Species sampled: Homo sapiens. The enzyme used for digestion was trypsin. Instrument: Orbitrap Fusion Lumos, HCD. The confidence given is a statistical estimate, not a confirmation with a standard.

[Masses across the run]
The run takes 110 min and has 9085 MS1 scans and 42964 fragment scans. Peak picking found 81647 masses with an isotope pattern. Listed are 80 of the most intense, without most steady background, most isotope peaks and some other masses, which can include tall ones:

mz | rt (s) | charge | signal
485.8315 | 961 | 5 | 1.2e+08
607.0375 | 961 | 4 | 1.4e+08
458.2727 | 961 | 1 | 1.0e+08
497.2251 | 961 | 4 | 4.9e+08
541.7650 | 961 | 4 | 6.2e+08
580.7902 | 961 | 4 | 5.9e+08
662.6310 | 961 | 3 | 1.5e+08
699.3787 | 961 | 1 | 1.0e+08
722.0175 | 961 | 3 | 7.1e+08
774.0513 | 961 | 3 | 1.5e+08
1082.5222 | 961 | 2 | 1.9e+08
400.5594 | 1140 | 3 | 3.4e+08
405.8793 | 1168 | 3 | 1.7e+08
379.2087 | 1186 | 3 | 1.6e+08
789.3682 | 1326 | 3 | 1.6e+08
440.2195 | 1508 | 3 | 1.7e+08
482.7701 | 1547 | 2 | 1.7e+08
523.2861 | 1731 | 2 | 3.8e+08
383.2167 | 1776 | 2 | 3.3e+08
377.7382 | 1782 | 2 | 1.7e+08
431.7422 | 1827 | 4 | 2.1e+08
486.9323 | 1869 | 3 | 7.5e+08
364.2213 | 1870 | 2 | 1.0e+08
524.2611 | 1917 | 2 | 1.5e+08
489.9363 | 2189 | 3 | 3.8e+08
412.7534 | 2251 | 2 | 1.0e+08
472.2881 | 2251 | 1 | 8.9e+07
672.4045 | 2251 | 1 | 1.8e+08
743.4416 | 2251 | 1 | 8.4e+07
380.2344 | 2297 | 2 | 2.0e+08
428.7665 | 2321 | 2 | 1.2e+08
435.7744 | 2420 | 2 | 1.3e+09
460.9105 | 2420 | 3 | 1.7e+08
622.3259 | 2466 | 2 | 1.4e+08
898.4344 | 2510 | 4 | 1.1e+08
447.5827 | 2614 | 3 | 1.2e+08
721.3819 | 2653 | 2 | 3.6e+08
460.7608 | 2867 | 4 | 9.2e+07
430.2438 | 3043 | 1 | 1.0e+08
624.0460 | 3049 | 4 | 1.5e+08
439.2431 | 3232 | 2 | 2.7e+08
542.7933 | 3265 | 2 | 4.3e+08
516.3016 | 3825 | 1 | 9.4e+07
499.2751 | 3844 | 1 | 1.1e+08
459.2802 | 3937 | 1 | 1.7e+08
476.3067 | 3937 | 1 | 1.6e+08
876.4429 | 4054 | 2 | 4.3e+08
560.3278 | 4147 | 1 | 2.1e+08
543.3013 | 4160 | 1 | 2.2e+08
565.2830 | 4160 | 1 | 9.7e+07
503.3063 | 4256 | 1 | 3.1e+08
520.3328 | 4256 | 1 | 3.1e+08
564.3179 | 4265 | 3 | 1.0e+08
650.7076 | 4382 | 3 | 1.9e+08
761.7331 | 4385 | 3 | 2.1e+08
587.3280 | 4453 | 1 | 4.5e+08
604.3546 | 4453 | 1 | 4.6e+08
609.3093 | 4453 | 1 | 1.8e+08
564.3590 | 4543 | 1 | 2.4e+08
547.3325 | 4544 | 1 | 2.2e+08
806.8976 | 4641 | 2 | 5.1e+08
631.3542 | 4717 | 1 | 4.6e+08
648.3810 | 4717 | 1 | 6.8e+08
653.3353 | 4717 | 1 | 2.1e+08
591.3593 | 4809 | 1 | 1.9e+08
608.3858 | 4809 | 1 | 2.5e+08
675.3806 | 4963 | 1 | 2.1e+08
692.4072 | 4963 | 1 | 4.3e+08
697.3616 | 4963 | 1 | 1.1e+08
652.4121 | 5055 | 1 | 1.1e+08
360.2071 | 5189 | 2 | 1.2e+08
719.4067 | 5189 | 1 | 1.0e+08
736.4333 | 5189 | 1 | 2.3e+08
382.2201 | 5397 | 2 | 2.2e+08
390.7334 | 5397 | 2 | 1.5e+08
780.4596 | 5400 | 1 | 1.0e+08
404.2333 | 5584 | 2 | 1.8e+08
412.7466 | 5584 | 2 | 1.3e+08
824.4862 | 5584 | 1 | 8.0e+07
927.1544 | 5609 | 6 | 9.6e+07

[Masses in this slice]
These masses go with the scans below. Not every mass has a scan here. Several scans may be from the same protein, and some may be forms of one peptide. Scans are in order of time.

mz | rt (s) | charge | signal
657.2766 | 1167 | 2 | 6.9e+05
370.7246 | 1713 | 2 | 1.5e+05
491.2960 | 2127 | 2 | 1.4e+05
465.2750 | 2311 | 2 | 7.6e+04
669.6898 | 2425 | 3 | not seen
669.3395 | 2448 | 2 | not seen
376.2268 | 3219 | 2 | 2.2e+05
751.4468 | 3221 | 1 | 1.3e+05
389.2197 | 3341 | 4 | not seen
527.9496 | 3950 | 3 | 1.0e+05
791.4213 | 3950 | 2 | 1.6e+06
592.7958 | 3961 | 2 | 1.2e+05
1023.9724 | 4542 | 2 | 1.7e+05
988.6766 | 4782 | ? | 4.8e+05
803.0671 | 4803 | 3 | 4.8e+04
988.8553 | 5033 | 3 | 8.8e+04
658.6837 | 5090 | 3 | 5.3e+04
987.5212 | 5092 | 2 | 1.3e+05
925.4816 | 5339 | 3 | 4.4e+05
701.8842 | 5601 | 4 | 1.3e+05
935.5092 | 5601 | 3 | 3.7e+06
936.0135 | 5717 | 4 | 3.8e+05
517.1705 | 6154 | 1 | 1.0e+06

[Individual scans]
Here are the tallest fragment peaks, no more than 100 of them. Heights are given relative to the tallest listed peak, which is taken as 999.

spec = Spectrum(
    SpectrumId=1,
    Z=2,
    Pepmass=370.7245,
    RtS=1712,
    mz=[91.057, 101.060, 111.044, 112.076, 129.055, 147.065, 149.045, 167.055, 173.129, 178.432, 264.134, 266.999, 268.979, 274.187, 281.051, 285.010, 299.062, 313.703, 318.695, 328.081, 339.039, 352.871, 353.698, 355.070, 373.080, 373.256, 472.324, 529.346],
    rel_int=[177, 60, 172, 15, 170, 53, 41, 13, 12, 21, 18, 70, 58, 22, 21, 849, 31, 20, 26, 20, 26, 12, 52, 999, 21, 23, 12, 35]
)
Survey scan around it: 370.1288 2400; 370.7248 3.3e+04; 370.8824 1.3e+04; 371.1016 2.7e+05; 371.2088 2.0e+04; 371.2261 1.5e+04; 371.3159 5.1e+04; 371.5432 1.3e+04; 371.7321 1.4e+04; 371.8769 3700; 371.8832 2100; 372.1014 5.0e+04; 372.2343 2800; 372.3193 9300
Assignment: NPGVVVR
Match confidence: 90%
Other candidates: none close
From: Bactericidal permeability-increasing protein (BPI, P17213)
Interpreted peaks:
- 274.19: y2
- 313.70: y6++
- 373.26: y3
- 472.32: y4
- 529.35: y5

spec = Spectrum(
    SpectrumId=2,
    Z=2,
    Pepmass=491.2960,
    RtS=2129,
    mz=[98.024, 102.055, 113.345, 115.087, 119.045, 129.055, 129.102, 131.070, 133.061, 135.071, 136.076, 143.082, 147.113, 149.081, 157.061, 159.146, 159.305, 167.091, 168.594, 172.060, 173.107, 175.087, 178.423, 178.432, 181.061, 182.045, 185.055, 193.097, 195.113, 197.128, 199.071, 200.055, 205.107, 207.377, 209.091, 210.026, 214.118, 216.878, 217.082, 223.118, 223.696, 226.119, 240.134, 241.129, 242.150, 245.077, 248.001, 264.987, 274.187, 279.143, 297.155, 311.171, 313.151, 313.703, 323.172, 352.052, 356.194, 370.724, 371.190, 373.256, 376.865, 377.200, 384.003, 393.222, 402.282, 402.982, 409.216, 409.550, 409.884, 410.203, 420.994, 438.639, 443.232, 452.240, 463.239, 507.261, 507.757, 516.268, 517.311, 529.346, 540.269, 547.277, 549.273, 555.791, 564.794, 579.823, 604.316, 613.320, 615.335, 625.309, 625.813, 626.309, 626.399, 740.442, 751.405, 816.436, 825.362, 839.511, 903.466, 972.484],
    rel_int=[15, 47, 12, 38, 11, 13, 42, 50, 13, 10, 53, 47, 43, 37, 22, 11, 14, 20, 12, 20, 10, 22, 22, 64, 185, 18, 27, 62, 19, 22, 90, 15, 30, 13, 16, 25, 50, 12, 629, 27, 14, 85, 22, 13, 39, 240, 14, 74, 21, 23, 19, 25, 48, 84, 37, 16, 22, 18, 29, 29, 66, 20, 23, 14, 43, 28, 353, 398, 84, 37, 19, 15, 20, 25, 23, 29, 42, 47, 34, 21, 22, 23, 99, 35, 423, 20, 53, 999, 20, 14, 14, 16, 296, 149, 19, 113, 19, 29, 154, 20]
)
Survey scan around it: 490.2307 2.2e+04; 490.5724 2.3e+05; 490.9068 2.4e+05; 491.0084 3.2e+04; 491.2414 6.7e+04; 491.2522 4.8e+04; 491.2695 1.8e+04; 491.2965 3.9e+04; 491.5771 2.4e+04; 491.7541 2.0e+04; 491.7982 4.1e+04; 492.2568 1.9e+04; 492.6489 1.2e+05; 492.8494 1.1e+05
Compared with scan 1, the neutral mass is about 241.14 Da heavier. The peaks in common include scan 1's y2, y3, y5 and y6++.
Assignment: AAVNPGVVVR
Match confidence: 65%
Other candidates: none close
From: Bactericidal permeability-increasing protein (BPI, P17213), if the peptide is right
Interpreted peaks:
- 115.09: a2
- 143.08: b2
- 242.15: b3
- 274.19: y2
- 313.70: y6++
- 356.19: b4
- 370.72: y7++
- 373.26: y3
- 529.35: y5
- 626.40: y6
- 740.44: y7
- 839.51: y8

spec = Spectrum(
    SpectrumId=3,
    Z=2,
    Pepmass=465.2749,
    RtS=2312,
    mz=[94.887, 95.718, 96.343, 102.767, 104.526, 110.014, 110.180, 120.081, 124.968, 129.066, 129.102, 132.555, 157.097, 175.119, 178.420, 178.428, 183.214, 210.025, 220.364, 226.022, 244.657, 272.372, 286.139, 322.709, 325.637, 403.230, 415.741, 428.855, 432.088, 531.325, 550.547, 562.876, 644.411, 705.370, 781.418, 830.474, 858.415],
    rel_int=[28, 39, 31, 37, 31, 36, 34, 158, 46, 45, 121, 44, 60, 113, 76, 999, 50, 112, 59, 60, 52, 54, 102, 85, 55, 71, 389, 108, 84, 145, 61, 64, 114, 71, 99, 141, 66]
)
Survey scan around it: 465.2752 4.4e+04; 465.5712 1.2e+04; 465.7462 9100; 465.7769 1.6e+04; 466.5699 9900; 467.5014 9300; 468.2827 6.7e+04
Assignment: VGELKLDR
Match confidence: 99%
Other candidates: none close
From: Bactericidal permeability-increasing protein (BPI, P17213)
Interpreted peaks:
- 129.10: a2
- 157.10: b2
- 175.12: y1
- 286.14: b3
- 322.71: y5++
- 403.23: y3
- 415.74: y7++
- 531.33: y4
- 644.41: y5
- 830.47: y7

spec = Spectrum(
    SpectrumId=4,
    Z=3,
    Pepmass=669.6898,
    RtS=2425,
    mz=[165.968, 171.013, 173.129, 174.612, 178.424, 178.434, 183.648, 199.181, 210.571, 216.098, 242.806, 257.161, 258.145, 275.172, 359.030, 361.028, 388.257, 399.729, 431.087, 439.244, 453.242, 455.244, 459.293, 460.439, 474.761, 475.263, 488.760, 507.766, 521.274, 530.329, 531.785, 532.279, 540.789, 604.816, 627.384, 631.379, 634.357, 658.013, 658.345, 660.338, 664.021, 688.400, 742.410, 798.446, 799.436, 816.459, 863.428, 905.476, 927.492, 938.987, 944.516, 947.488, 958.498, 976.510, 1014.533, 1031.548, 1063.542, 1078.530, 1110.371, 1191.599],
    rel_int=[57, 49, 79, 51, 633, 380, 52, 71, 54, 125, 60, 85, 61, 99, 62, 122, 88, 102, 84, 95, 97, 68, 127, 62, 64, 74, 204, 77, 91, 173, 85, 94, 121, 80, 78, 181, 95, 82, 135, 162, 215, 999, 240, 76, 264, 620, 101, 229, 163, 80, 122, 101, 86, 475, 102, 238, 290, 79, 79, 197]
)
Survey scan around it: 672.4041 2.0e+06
Assignment: ISQKGLDYASQQGTAALQK
Match confidence: 99%
Other candidates: none close
From: Bactericidal permeability-increasing protein (BPI, P17213)
Interpreted peaks:
- 173.13: a2
- 216.10: int SQ
- 257.16: y2-H2O
- 258.15: y2-NH3
- 275.17: y2
- 388.26: y3
- 399.73: y8-H2O++
- 453.24: b8++
- 459.29: y4
- 488.76: b9++
- 507.77: y10-NH3++
- 530.33: y5
- 532.28: b10++
- 627.38: b6
- 631.38: y6
- 660.34: b12++
- 688.40: y7
- 742.41: b7
- 798.45: y8-H2O
- 799.44: y8-NH3
- 816.46: y8
- 905.48: b8
- 927.49: y9-NH3
- 944.52: y9
- 947.49: y18++
- 958.50: b9-H2O
- 976.51: b9
- 1031.55: y10
- 1063.54: b10
- 1191.60: b11

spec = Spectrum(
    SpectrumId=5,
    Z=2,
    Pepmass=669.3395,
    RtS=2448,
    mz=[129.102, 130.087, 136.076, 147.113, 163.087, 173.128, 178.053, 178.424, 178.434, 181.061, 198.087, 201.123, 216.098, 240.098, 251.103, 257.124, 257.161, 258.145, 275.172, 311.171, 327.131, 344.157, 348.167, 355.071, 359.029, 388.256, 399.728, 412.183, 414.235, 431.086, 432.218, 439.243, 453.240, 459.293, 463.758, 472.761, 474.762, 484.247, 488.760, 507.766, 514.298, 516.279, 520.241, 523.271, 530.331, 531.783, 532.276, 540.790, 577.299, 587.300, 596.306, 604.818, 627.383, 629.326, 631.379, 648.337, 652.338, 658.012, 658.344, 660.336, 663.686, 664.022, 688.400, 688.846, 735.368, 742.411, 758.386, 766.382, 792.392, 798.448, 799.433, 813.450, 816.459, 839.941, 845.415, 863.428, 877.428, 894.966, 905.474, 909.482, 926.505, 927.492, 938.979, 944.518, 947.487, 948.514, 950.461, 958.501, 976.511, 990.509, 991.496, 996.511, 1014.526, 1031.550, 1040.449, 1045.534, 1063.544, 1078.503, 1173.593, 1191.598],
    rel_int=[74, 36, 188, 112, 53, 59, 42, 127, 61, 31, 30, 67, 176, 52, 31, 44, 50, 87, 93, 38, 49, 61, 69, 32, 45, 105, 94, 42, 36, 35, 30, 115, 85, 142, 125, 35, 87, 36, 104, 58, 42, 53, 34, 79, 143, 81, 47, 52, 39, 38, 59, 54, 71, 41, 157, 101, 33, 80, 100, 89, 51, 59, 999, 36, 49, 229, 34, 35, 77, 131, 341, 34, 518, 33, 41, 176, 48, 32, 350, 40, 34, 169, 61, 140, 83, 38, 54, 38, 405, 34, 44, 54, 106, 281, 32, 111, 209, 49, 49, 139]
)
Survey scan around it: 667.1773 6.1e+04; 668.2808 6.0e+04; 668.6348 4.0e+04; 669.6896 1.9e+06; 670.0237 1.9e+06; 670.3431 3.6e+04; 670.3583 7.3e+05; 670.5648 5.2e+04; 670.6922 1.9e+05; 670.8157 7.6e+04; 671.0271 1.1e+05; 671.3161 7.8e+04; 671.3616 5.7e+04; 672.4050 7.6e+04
Compared with scan 4, the neutral mass is about 669.38 Da lighter. Recurring here: that scan's b7, b8, b8++, b9, b9++, b10, b10++ and b11.
Assignment: ISQKGLDYASQQ
Match confidence: 99%
Other candidates: none close
From: Bactericidal permeability-increasing protein (BPI, P17213)
Interpreted peaks:
- 136.08: imm(Y)
- 173.13: a2
- 201.12: b2
- 257.12: y2-H2O
- 311.17: b3-H2O
- 344.16: y3-H2O
- 414.24: int KGLD
- 453.24: b8++
- 488.76: b9++
- 514.30: b5
- 523.27: b10-H2O++
- 532.28: b10++
- 587.30: b11-H2O++
- 596.31: b11++
- 627.38: b6
- 660.34: prec-H2O++
- 742.41: b7
- 905.47: b8
- 948.51: a9
- 958.50: b9-H2O
- 976.51: b9
- 1045.53: b10-H2O
- 1063.54: b10
- 1173.59: b11-H2O
- 1191.60: b11

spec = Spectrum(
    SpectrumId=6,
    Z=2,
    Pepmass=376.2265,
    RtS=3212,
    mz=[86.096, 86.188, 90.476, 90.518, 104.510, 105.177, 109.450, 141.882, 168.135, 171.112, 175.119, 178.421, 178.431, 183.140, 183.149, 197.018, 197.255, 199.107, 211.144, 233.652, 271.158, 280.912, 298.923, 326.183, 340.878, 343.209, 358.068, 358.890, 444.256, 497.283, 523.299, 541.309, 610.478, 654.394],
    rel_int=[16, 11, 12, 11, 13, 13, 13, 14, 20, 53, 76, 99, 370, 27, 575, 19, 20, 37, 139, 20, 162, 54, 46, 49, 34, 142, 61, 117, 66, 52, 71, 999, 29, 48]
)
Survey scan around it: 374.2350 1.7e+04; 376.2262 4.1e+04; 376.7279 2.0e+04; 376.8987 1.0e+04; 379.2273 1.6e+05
Assignment: PLPTPAR
Match confidence: 99%
Other candidates: none close
From: Bactericidal permeability-increasing protein (BPI, P17213)
Interpreted peaks:
- 86.10: imm(L/I)
- 171.11: int PT-CO
- 175.12: y1
- 183.15: a2
- 199.11: int PT
- 211.14: b2
- 271.16: y5++
- 326.18: y3-NH3
- 343.21: y3
- 444.26: y4
- 523.30: y5-H2O
- 541.31: y5
- 654.39: y6

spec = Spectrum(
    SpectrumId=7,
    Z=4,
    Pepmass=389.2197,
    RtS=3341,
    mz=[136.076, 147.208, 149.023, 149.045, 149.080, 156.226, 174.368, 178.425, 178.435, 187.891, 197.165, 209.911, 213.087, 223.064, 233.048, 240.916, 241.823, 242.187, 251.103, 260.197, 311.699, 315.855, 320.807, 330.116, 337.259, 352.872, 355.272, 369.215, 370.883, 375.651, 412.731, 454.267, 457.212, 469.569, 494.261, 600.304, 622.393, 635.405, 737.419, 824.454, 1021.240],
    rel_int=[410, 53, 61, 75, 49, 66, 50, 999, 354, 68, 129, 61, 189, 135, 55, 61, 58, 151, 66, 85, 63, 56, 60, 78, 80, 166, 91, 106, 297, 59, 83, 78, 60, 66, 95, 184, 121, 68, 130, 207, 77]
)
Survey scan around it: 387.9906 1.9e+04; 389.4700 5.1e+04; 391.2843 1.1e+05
Assignment: IKIPDYSDSFKIK
Match confidence: 99%
Other candidates: none close
From: Bactericidal permeability-increasing protein (BPI, P17213)
Interpreted peaks:
- 136.08: imm(Y)
- 242.19: b2
- 260.20: y2
- 311.70: y5++
- 337.26: b3-H2O
- 355.27: b3
- 369.22: y6++
- 412.73: y7++
- 454.27: int KIPD
- 494.26: y8++
- 600.30: y10++
- 622.39: y5
- 737.42: y6
- 824.45: y7

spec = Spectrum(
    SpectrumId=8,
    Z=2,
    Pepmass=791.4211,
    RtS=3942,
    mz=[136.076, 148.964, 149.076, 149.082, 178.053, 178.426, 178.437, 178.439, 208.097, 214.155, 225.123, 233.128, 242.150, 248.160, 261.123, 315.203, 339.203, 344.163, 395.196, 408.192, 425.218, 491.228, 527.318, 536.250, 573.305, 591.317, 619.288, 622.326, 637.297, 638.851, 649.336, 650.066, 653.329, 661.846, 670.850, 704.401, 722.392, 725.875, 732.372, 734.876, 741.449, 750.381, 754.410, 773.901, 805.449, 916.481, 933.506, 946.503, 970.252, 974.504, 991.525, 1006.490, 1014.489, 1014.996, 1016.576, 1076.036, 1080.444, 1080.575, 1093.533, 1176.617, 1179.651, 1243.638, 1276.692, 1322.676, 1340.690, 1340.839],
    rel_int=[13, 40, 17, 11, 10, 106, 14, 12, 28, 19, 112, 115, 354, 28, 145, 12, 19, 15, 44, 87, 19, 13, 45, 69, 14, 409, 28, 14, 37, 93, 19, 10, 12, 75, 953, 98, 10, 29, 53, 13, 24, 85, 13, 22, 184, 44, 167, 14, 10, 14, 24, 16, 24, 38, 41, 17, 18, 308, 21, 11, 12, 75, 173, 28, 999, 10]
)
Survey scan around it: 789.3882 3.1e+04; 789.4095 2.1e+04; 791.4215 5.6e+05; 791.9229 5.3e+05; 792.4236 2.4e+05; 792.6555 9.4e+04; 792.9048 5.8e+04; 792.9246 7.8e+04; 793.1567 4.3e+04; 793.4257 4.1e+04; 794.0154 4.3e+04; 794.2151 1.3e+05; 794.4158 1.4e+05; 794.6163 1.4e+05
Assignment: LQPYFQTLPVM(ox)TK
Match confidence: 99%
Other candidates: none close
From: Bactericidal permeability-increasing protein (BPI, P17213)
Interpreted peaks:
- 136.08: imm(Y)
- 214.16: a2
- 225.12: b2-NH3
- 233.13: int PY-CO
- 242.15: b2
- 248.16: y2
- 261.12: int PY
- 339.20: b3
- 344.16: int PVM(ox)
- 395.20: y3
- 408.19: int PYF
- 527.32: y5-CH4SO
- 536.25: int QPYF
- 573.31: y5-H2O
- 591.32: y5
- 622.33: y10++
- 637.30: int PYFQT
- 638.85: y11-CH4SO++
- 649.34: b5
- 661.85: y11-H2O++
- 670.85: y11++
- 704.40: y6
- 725.88: y12-H2O++
- 734.88: y12++
- 741.45: y7-CH4SO
- 750.38: int PYFQTL
- 805.45: y7
- 916.48: y8-NH3
- 933.51: y8
- 974.50: b8-NH3
- 991.53: b8
- 1016.58: y9-CH4SO
- 1080.58: y9
- 1243.64: y10
- 1276.69: y11-CH4SO
- 1322.68: y11-H2O
- 1340.69: y11

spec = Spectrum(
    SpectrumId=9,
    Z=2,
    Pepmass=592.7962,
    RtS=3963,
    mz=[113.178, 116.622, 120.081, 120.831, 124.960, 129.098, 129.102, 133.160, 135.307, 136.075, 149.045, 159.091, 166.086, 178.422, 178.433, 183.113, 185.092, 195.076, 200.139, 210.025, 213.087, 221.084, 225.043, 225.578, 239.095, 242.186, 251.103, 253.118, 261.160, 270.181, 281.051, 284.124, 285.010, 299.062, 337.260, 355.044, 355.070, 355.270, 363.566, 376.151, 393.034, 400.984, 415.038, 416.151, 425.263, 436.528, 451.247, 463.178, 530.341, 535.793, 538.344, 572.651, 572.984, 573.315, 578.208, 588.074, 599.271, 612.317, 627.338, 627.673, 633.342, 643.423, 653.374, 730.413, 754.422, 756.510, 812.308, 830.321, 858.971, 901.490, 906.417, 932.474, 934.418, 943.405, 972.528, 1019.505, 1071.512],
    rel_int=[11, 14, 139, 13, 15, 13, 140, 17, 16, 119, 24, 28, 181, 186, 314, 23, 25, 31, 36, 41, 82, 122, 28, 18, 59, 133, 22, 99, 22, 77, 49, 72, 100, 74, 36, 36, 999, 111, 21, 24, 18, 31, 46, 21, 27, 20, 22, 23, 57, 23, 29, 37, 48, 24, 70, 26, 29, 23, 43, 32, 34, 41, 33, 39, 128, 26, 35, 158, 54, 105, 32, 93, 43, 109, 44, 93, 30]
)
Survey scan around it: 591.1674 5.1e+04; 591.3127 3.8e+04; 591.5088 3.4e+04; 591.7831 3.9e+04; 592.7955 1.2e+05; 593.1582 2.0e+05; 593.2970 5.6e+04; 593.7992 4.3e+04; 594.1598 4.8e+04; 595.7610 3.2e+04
Against scan 7, this peptide measures about 369.27 Da lighter. Recurring here: that scan's b2 and b3. Moved by the same mass: scan 7's y5 to 253.12 (y2 here).
Assignment: IKIPDYSDSF
Match confidence: 99%
Other candidates: none close
From: Bactericidal permeability-increasing protein (BPI, P17213)
Interpreted peaks:
- 120.08: imm(F)
- 136.08: imm(Y)
- 166.09: y1
- 242.19: b2
- 253.12: y2
- 337.26: b3-H2O
- 355.27: b3
- 376.15: int PDY
- 578.21: int PDYSD
- 730.41: b6
- 812.31: y7-H2O
- 830.32: y7
- 932.47: b8
- 943.41: y8
- 1019.51: b9

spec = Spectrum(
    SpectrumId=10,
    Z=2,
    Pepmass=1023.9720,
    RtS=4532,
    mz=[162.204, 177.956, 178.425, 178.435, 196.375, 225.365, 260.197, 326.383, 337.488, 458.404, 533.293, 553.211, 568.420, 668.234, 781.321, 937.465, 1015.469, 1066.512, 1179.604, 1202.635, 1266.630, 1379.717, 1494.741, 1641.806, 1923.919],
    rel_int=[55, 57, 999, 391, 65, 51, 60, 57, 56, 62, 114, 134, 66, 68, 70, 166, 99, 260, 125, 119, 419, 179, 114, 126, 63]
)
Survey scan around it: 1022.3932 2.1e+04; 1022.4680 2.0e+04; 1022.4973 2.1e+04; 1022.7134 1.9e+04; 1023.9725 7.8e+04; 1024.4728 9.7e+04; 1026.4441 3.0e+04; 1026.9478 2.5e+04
Assignment: M(ox)SGNFDLSIEGM(ox)SISADLK
Match confidence: 99%
Other candidates: none close
From: Bactericidal permeability-increasing protein (BPI, P17213)
Interpreted peaks:
- 260.20: y2
- 533.29: y5
- 553.21: b5
- 668.23: b6
- 781.32: b7
- 937.47: y9
- 1015.47: prec-NH3++
- 1066.51: y10
- 1179.60: y11
- 1202.64: y12-CH4SO
- 1266.63: y12
- 1379.72: y13
- 1494.74: y14
- 1641.81: y15

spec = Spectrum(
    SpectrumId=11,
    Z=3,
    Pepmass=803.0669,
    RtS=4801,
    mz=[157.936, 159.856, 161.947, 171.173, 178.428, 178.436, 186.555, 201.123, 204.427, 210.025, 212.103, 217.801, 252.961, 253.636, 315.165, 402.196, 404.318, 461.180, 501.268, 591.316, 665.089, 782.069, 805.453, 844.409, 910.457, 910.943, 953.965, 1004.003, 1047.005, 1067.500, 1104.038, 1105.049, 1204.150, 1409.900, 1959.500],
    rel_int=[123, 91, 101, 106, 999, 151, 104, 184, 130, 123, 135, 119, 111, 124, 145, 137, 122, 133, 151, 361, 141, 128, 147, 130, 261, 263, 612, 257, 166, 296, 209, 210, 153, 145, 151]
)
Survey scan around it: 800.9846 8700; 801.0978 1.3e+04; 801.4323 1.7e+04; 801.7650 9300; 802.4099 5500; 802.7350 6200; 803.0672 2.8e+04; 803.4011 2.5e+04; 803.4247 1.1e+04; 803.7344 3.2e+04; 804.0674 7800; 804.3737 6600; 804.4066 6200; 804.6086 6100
Assignment: VTNSVSSELQPYFQTLPVM(ox)TK plus a sodium ion in place of a proton (+21.982 Da), site not determined
Match confidence: 40%
Other candidates: none close
From: Bactericidal permeability-increasing protein (BPI, P17213), if the peptide is right
Interpreted peaks:
- 201.12: b2
- 315.17: b3
- 402.20: b4
- 501.27: b5
- 591.32: y5
- 805.45: y7
- 910.46: y15++
- 953.97: y16++
- 1047.01: y18++
- 1067.50: b10
- 1104.04: y19++

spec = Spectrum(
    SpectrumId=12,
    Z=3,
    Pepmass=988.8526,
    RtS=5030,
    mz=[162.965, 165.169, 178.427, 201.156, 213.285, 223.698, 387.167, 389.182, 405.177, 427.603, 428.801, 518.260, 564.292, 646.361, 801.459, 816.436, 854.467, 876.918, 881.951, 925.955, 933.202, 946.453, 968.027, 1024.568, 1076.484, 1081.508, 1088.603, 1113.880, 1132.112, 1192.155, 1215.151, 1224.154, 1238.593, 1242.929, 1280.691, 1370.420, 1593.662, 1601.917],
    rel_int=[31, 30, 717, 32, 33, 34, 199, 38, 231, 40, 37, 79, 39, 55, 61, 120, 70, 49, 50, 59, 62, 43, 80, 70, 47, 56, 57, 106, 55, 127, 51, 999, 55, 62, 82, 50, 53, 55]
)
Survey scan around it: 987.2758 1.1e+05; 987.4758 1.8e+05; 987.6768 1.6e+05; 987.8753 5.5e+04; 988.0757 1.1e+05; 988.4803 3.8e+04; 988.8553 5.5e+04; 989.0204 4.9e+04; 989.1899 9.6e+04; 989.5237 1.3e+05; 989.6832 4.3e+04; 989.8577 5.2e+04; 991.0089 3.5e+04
Assignment: EFQLPSSQISM(ox)VPNVGLKFSISNANIK
Match confidence: 90%
Other candidates: none close
From: Bactericidal permeability-increasing protein (BPI, P17213)
Interpreted peaks:
- 387.17: b3-H2O
- 405.18: b3
- 518.26: b4
- 646.36: y6
- 801.46: y15++
- 968.03: y18++
- 1024.57: y19++
- 1088.60: y20++
- 1132.11: y21++
- 1192.16: y23-CH4SO++
- 1215.15: y23-H2O++
- 1224.15: y23++
- 1280.69: y24++
- 1601.92: y15

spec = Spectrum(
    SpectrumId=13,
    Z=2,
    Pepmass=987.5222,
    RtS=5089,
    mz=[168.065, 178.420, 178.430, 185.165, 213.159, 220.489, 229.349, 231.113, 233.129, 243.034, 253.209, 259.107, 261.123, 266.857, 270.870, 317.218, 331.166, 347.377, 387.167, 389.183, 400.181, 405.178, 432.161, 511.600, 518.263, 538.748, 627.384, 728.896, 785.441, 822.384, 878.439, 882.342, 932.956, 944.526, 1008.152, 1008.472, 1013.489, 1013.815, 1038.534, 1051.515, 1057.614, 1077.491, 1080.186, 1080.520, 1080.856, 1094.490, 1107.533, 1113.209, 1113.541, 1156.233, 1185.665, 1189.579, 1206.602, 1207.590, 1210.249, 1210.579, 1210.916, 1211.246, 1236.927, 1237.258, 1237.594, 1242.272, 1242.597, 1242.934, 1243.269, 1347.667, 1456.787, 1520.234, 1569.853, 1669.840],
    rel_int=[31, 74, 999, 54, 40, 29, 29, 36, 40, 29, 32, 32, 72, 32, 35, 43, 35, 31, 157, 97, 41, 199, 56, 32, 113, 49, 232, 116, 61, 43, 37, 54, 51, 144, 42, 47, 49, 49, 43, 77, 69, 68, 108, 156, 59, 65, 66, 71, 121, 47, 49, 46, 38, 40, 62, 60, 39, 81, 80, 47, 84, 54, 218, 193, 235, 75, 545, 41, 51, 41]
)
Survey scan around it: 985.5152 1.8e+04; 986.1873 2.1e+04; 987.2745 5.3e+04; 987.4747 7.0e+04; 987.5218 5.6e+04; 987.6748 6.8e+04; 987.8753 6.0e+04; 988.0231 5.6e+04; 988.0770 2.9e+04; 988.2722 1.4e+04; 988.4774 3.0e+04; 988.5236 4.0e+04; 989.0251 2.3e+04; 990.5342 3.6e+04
Against scan 12, this peptide measures about 990.51 Da lighter. Recurring here: that scan's b3 and b4. Moved by the same mass, divided by the ion's charge: that scan's y23++ to 728.90 (y14++ here), y24++ to 785.44 (y15++ here).
Assignment: EFQLPSSQISMVPNVGLK
Match confidence: 90%
Other candidates: none close
From: Bactericidal permeability-increasing protein (BPI, P17213)
Interpreted peaks:
- 259.11: b2-H2O
- 317.22: y3
- 387.17: b3-H2O
- 400.18: int PSSQ
- 405.18: b3
- 518.26: b4
- 627.38: y6
- 728.90: y14++
- 785.44: y15++
- 944.53: y9
- 1013.49: b9-NH3
- 1057.61: y10
- 1185.67: y11
- 1347.67: b12
- 1456.79: y14

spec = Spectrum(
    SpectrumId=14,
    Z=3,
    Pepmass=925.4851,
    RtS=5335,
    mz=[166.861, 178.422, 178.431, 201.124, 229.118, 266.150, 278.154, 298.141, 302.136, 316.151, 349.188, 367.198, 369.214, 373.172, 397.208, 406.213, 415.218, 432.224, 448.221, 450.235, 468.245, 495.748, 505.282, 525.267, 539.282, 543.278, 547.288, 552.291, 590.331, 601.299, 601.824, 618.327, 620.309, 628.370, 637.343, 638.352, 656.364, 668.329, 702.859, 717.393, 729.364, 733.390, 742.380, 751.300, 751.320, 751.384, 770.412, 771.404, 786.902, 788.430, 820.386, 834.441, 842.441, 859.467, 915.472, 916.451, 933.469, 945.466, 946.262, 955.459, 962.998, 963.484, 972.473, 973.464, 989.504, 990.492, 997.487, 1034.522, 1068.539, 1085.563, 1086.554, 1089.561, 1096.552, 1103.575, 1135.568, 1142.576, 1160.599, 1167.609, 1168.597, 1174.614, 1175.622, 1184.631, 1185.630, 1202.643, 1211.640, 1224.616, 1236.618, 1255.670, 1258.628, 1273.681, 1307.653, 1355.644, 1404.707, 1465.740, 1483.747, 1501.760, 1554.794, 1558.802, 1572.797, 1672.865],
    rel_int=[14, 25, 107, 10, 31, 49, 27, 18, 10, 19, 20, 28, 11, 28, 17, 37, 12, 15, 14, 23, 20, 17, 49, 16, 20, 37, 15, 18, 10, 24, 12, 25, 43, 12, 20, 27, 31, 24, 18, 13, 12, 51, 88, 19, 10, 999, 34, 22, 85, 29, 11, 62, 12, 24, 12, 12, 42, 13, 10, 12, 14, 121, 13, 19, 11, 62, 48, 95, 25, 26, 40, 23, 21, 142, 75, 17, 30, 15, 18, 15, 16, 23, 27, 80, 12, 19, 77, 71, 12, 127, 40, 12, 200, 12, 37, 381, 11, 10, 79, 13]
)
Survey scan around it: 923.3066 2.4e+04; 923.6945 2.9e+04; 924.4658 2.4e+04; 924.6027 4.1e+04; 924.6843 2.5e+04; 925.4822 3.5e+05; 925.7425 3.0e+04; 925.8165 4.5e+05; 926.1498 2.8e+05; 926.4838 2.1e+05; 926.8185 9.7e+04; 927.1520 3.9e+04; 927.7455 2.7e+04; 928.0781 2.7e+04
Assignment: IDSVAGINYGLVAPPATTAETLDVQMK
Match confidence: 99%
Other candidates: none close
From: Bactericidal permeability-increasing protein (BPI, P17213)
Interpreted peaks:
- 201.12: a2
- 229.12: b2
- 266.15: int APP
- 278.15: y2
- 298.14: b3-H2O
- 302.14: int DSV
- 316.15: b3
- 367.20: y6++
- 373.17: int DSVA
- 397.21: b4-H2O
- 406.21: y3
- 415.22: b4
- 448.22: int GINY
- 468.25: b5-H2O
- 505.28: y4
- 525.27: b6-H2O
- 539.28: int PPATTA
- 543.28: b6
- 620.31: y5
- 628.37: a7
- 638.35: b7-H2O
- 656.36: b7
- 702.86: y13++
- 733.39: y6
- 742.38: y14-H2O++
- 751.38: y14++
- 770.41: b8
- 786.90: y15++
- 834.44: y7
- 916.45: b9-NH3
- 933.47: b9
- 945.47: y8-H2O
- 963.48: y8
- 972.47: b10-H2O
- 973.46: b10-NH3
- 990.49: b10
- 1034.52: y9
- 1085.56: b11-H2O
- 1086.55: b11-NH3
- 1103.58: b11
- 1135.57: y10
- 1184.63: b12-H2O
- 1185.63: b12-H2O isotope
- 1202.64: b12
- 1236.62: y11
- 1255.67: b13-H2O
- 1273.68: b13
- 1307.65: y12
- 1404.71: y13
- 1483.75: y14-H2O
- 1501.76: y14
- 1554.79: y15-H2O
- 1572.80: y15

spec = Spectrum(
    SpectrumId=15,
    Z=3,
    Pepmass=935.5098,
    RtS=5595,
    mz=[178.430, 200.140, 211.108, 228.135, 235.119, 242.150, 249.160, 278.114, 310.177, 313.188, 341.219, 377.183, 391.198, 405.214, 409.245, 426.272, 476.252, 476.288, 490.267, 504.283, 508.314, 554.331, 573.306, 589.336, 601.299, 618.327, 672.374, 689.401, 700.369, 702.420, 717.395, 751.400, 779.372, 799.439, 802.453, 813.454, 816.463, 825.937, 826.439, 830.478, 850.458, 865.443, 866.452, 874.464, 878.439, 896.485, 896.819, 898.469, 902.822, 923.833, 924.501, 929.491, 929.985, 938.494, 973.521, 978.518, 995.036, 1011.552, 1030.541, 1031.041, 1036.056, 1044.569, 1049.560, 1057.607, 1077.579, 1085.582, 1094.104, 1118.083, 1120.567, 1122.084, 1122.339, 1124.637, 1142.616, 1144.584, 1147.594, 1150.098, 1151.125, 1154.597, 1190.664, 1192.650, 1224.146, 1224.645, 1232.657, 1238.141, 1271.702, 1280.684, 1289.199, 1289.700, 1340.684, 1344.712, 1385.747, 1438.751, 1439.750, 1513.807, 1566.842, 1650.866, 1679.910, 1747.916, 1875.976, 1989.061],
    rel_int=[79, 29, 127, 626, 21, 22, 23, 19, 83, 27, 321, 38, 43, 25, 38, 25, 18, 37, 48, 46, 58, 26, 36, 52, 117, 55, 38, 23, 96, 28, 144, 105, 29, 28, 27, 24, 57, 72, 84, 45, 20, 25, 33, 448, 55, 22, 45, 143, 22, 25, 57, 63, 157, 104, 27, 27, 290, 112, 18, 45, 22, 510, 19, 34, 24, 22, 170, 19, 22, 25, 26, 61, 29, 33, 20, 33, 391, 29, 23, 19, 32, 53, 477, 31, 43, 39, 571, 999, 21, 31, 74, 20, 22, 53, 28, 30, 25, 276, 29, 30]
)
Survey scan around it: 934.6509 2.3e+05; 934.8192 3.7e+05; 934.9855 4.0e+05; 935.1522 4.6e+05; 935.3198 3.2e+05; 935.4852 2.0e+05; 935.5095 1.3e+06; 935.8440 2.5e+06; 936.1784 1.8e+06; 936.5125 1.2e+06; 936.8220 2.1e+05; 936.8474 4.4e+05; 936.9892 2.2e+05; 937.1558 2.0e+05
Assignment: VQLYNVVLQPHQNFLLFGADVVYK
Match confidence: 99%
Other candidates: none close
From: Bactericidal permeability-increasing protein (BPI, P17213)
Interpreted peaks:
- 200.14: a2
- 211.11: b2-NH3
- 228.14: b2
- 235.12: int PH
- 242.15: int QL
- 278.11: int YN
- 310.18: y2
- 313.19: int NVV
- 341.22: b3
- 377.18: int YNV
- 391.20: int LYN
- 405.21: int QLY
- 409.25: y3
- 426.27: int NVVL
- 476.25: int YNVV
- 476.29: a4
- 490.27: int LYNV
- 504.28: b4
- 508.31: y4
- 601.30: b5-NH3
- 618.33: b5
- 689.40: a6
- 700.37: b6-NH3
- 717.40: b6
- 751.40: y7
- 799.44: b7-NH3
- 816.46: b7
- 825.94: y14++
- 826.44: y14++ isotope
- 874.46: y15++
- 898.47: y8
- 929.99: y16-NH3++
- 938.49: y16++
- 995.04: y17++
- 1011.55: y9
- 1036.06: y18-NH3++
- 1044.57: y18++
- 1057.61: b9
- 1085.58: y19-NH3++
- 1094.10: y19++
- 1124.64: y10
- 1142.62: y20-NH3++
- 1151.13: y20++
- 1224.15: y21-NH3++
- 1224.65: y21-NH3++ isotope
- 1232.66: y21++
- 1271.70: y11
- 1280.68: y22-NH3++
- 1289.20: y22++
- 1289.70: y22++ isotope
- 1344.71: y23-NH3++
- 1385.75: y12
- 1513.81: y13
- 1650.87: y14
- 1747.92: y15
- 1875.98: y16
- 1989.06: y17

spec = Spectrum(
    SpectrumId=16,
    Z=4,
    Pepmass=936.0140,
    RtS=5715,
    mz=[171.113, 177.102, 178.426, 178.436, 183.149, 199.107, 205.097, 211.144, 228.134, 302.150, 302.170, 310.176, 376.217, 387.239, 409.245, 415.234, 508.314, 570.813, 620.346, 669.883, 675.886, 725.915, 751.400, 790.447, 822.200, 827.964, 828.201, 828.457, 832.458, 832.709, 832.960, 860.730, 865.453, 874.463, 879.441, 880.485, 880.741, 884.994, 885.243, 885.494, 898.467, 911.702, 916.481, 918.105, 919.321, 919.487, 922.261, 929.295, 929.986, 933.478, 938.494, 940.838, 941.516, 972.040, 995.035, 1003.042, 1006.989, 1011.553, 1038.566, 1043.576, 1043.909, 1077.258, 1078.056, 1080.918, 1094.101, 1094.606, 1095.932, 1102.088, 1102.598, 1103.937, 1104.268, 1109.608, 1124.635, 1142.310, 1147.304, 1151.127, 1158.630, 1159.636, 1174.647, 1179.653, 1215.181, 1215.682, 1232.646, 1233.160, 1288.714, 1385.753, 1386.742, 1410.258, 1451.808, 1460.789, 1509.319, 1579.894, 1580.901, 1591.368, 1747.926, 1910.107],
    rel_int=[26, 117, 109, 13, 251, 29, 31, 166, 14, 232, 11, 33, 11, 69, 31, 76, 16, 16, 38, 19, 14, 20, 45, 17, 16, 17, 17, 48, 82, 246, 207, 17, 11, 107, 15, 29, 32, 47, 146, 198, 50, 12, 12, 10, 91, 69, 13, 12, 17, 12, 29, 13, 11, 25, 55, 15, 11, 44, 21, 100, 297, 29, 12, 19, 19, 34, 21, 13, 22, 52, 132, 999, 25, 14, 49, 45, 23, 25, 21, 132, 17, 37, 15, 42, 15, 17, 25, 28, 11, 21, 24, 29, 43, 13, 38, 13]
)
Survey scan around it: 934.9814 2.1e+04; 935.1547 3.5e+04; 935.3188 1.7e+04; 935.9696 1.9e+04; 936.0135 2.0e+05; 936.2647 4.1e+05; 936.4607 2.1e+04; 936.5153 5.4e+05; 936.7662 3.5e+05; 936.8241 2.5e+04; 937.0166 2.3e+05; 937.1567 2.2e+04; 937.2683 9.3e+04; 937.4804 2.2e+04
Relative to scan 15, this peptide measures about 936.52 Da heavier. Recurring here: that scan's y12, y15, y15++, y16++, y17++, y19++, y20++ and y21++.
Assignment: GFPLPTPARVQLYNVVLQPHQNFLLFGADVVYK
Match confidence: 99%
Other candidates: none close
From: Bactericidal permeability-increasing protein (BPI, P17213)
Interpreted peaks:
- 171.11: int PT-CO
- 177.10: a2
- 183.15: int PL-CO
- 199.11: int PT
- 205.10: b2
- 211.14: int PL
- 228.13: int VQ
- 302.15: b3
- 310.18: y2
- 387.24: a4
- 409.25: y3
- 415.23: b4
- 508.31: y4
- 751.40: y7
- 860.73: y30++++
- 865.45: y15-H2O++
- 874.46: y15++
- 884.99: y31++++
- 885.24: y31++++ isotope
- 885.49: y31++++ 2nd isotope
- 898.47: y8
- 929.99: y16-NH3++
- 938.49: y16++
- 995.04: y17++
- 1011.55: y9
- 1043.58: y27+++
- 1043.91: y27+++ isotope
- 1077.26: y28+++
- 1094.10: y19++
- 1094.61: y19++ isotope
- 1109.61: y29+++
- 1124.64: y10
- 1147.30: y30+++
- 1151.13: y20++
- 1179.65: y31+++
- 1232.65: y21++
- 1385.75: y12
- 1747.93: y15

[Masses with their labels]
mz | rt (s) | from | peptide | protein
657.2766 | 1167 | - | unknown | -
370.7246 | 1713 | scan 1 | NPGVVVR | BPI
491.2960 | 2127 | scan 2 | AAVNPGVVVR (uncertain) | BPI, if the peptide is right
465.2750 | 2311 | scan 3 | VGELKLDR | BPI
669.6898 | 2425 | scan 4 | ISQKGLDYASQQGTAALQK | BPI
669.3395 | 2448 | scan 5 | ISQKGLDYASQQ | BPI
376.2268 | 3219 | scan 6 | PLPTPAR | BPI
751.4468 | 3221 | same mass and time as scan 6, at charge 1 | PLPTPAR | BPI
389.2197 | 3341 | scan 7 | IKIPDYSDSFKIK | BPI
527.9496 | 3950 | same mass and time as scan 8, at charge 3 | LQPYFQTLPVM(ox)TK | BPI
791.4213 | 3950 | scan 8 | LQPYFQTLPVM(ox)TK | BPI
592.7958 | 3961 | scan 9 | IKIPDYSDSF | BPI
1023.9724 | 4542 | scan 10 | M(ox)SGNFDLSIEGM(ox)SISADLK | BPI
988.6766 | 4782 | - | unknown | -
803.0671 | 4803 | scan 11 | VTNSVSSELQPYFQTLPVM(ox)TK and a sodium ion in place of a proton (+21.982 Da), position not fixed by the fragments (only a guess) | BPI, if the peptide is right
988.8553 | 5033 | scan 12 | EFQLPSSQISM(ox)VPNVGLKFSISNANIK | BPI
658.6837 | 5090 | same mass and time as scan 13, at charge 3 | EFQLPSSQISMVPNVGLK | BPI
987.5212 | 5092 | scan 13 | EFQLPSSQISMVPNVGLK | BPI
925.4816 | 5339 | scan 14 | IDSVAGINYGLVAPPATTAETLDVQMK | BPI
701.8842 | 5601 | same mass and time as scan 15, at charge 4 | VQLYNVVLQPHQNFLLFGADVVYK | BPI
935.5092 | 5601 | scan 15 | VQLYNVVLQPHQNFLLFGADVVYK | BPI
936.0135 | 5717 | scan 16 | GFPLPTPARVQLYNVVLQPHQNFLLFGADVVYK | BPI
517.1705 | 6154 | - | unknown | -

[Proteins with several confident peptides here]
- Scans 1, 3, 4, 5, 6, 7, 8, 9, 10, 12, 13, 14, 15 and 16: 14 peptides of Bactericidal permeability-increasing protein (BPI, P17213). These scans cover residues 33-58, 63-75, 91-117, 131-149, 217-256, 407-414 and 455-487 of its 487 residues. Scans 2 and 11 may belong here too.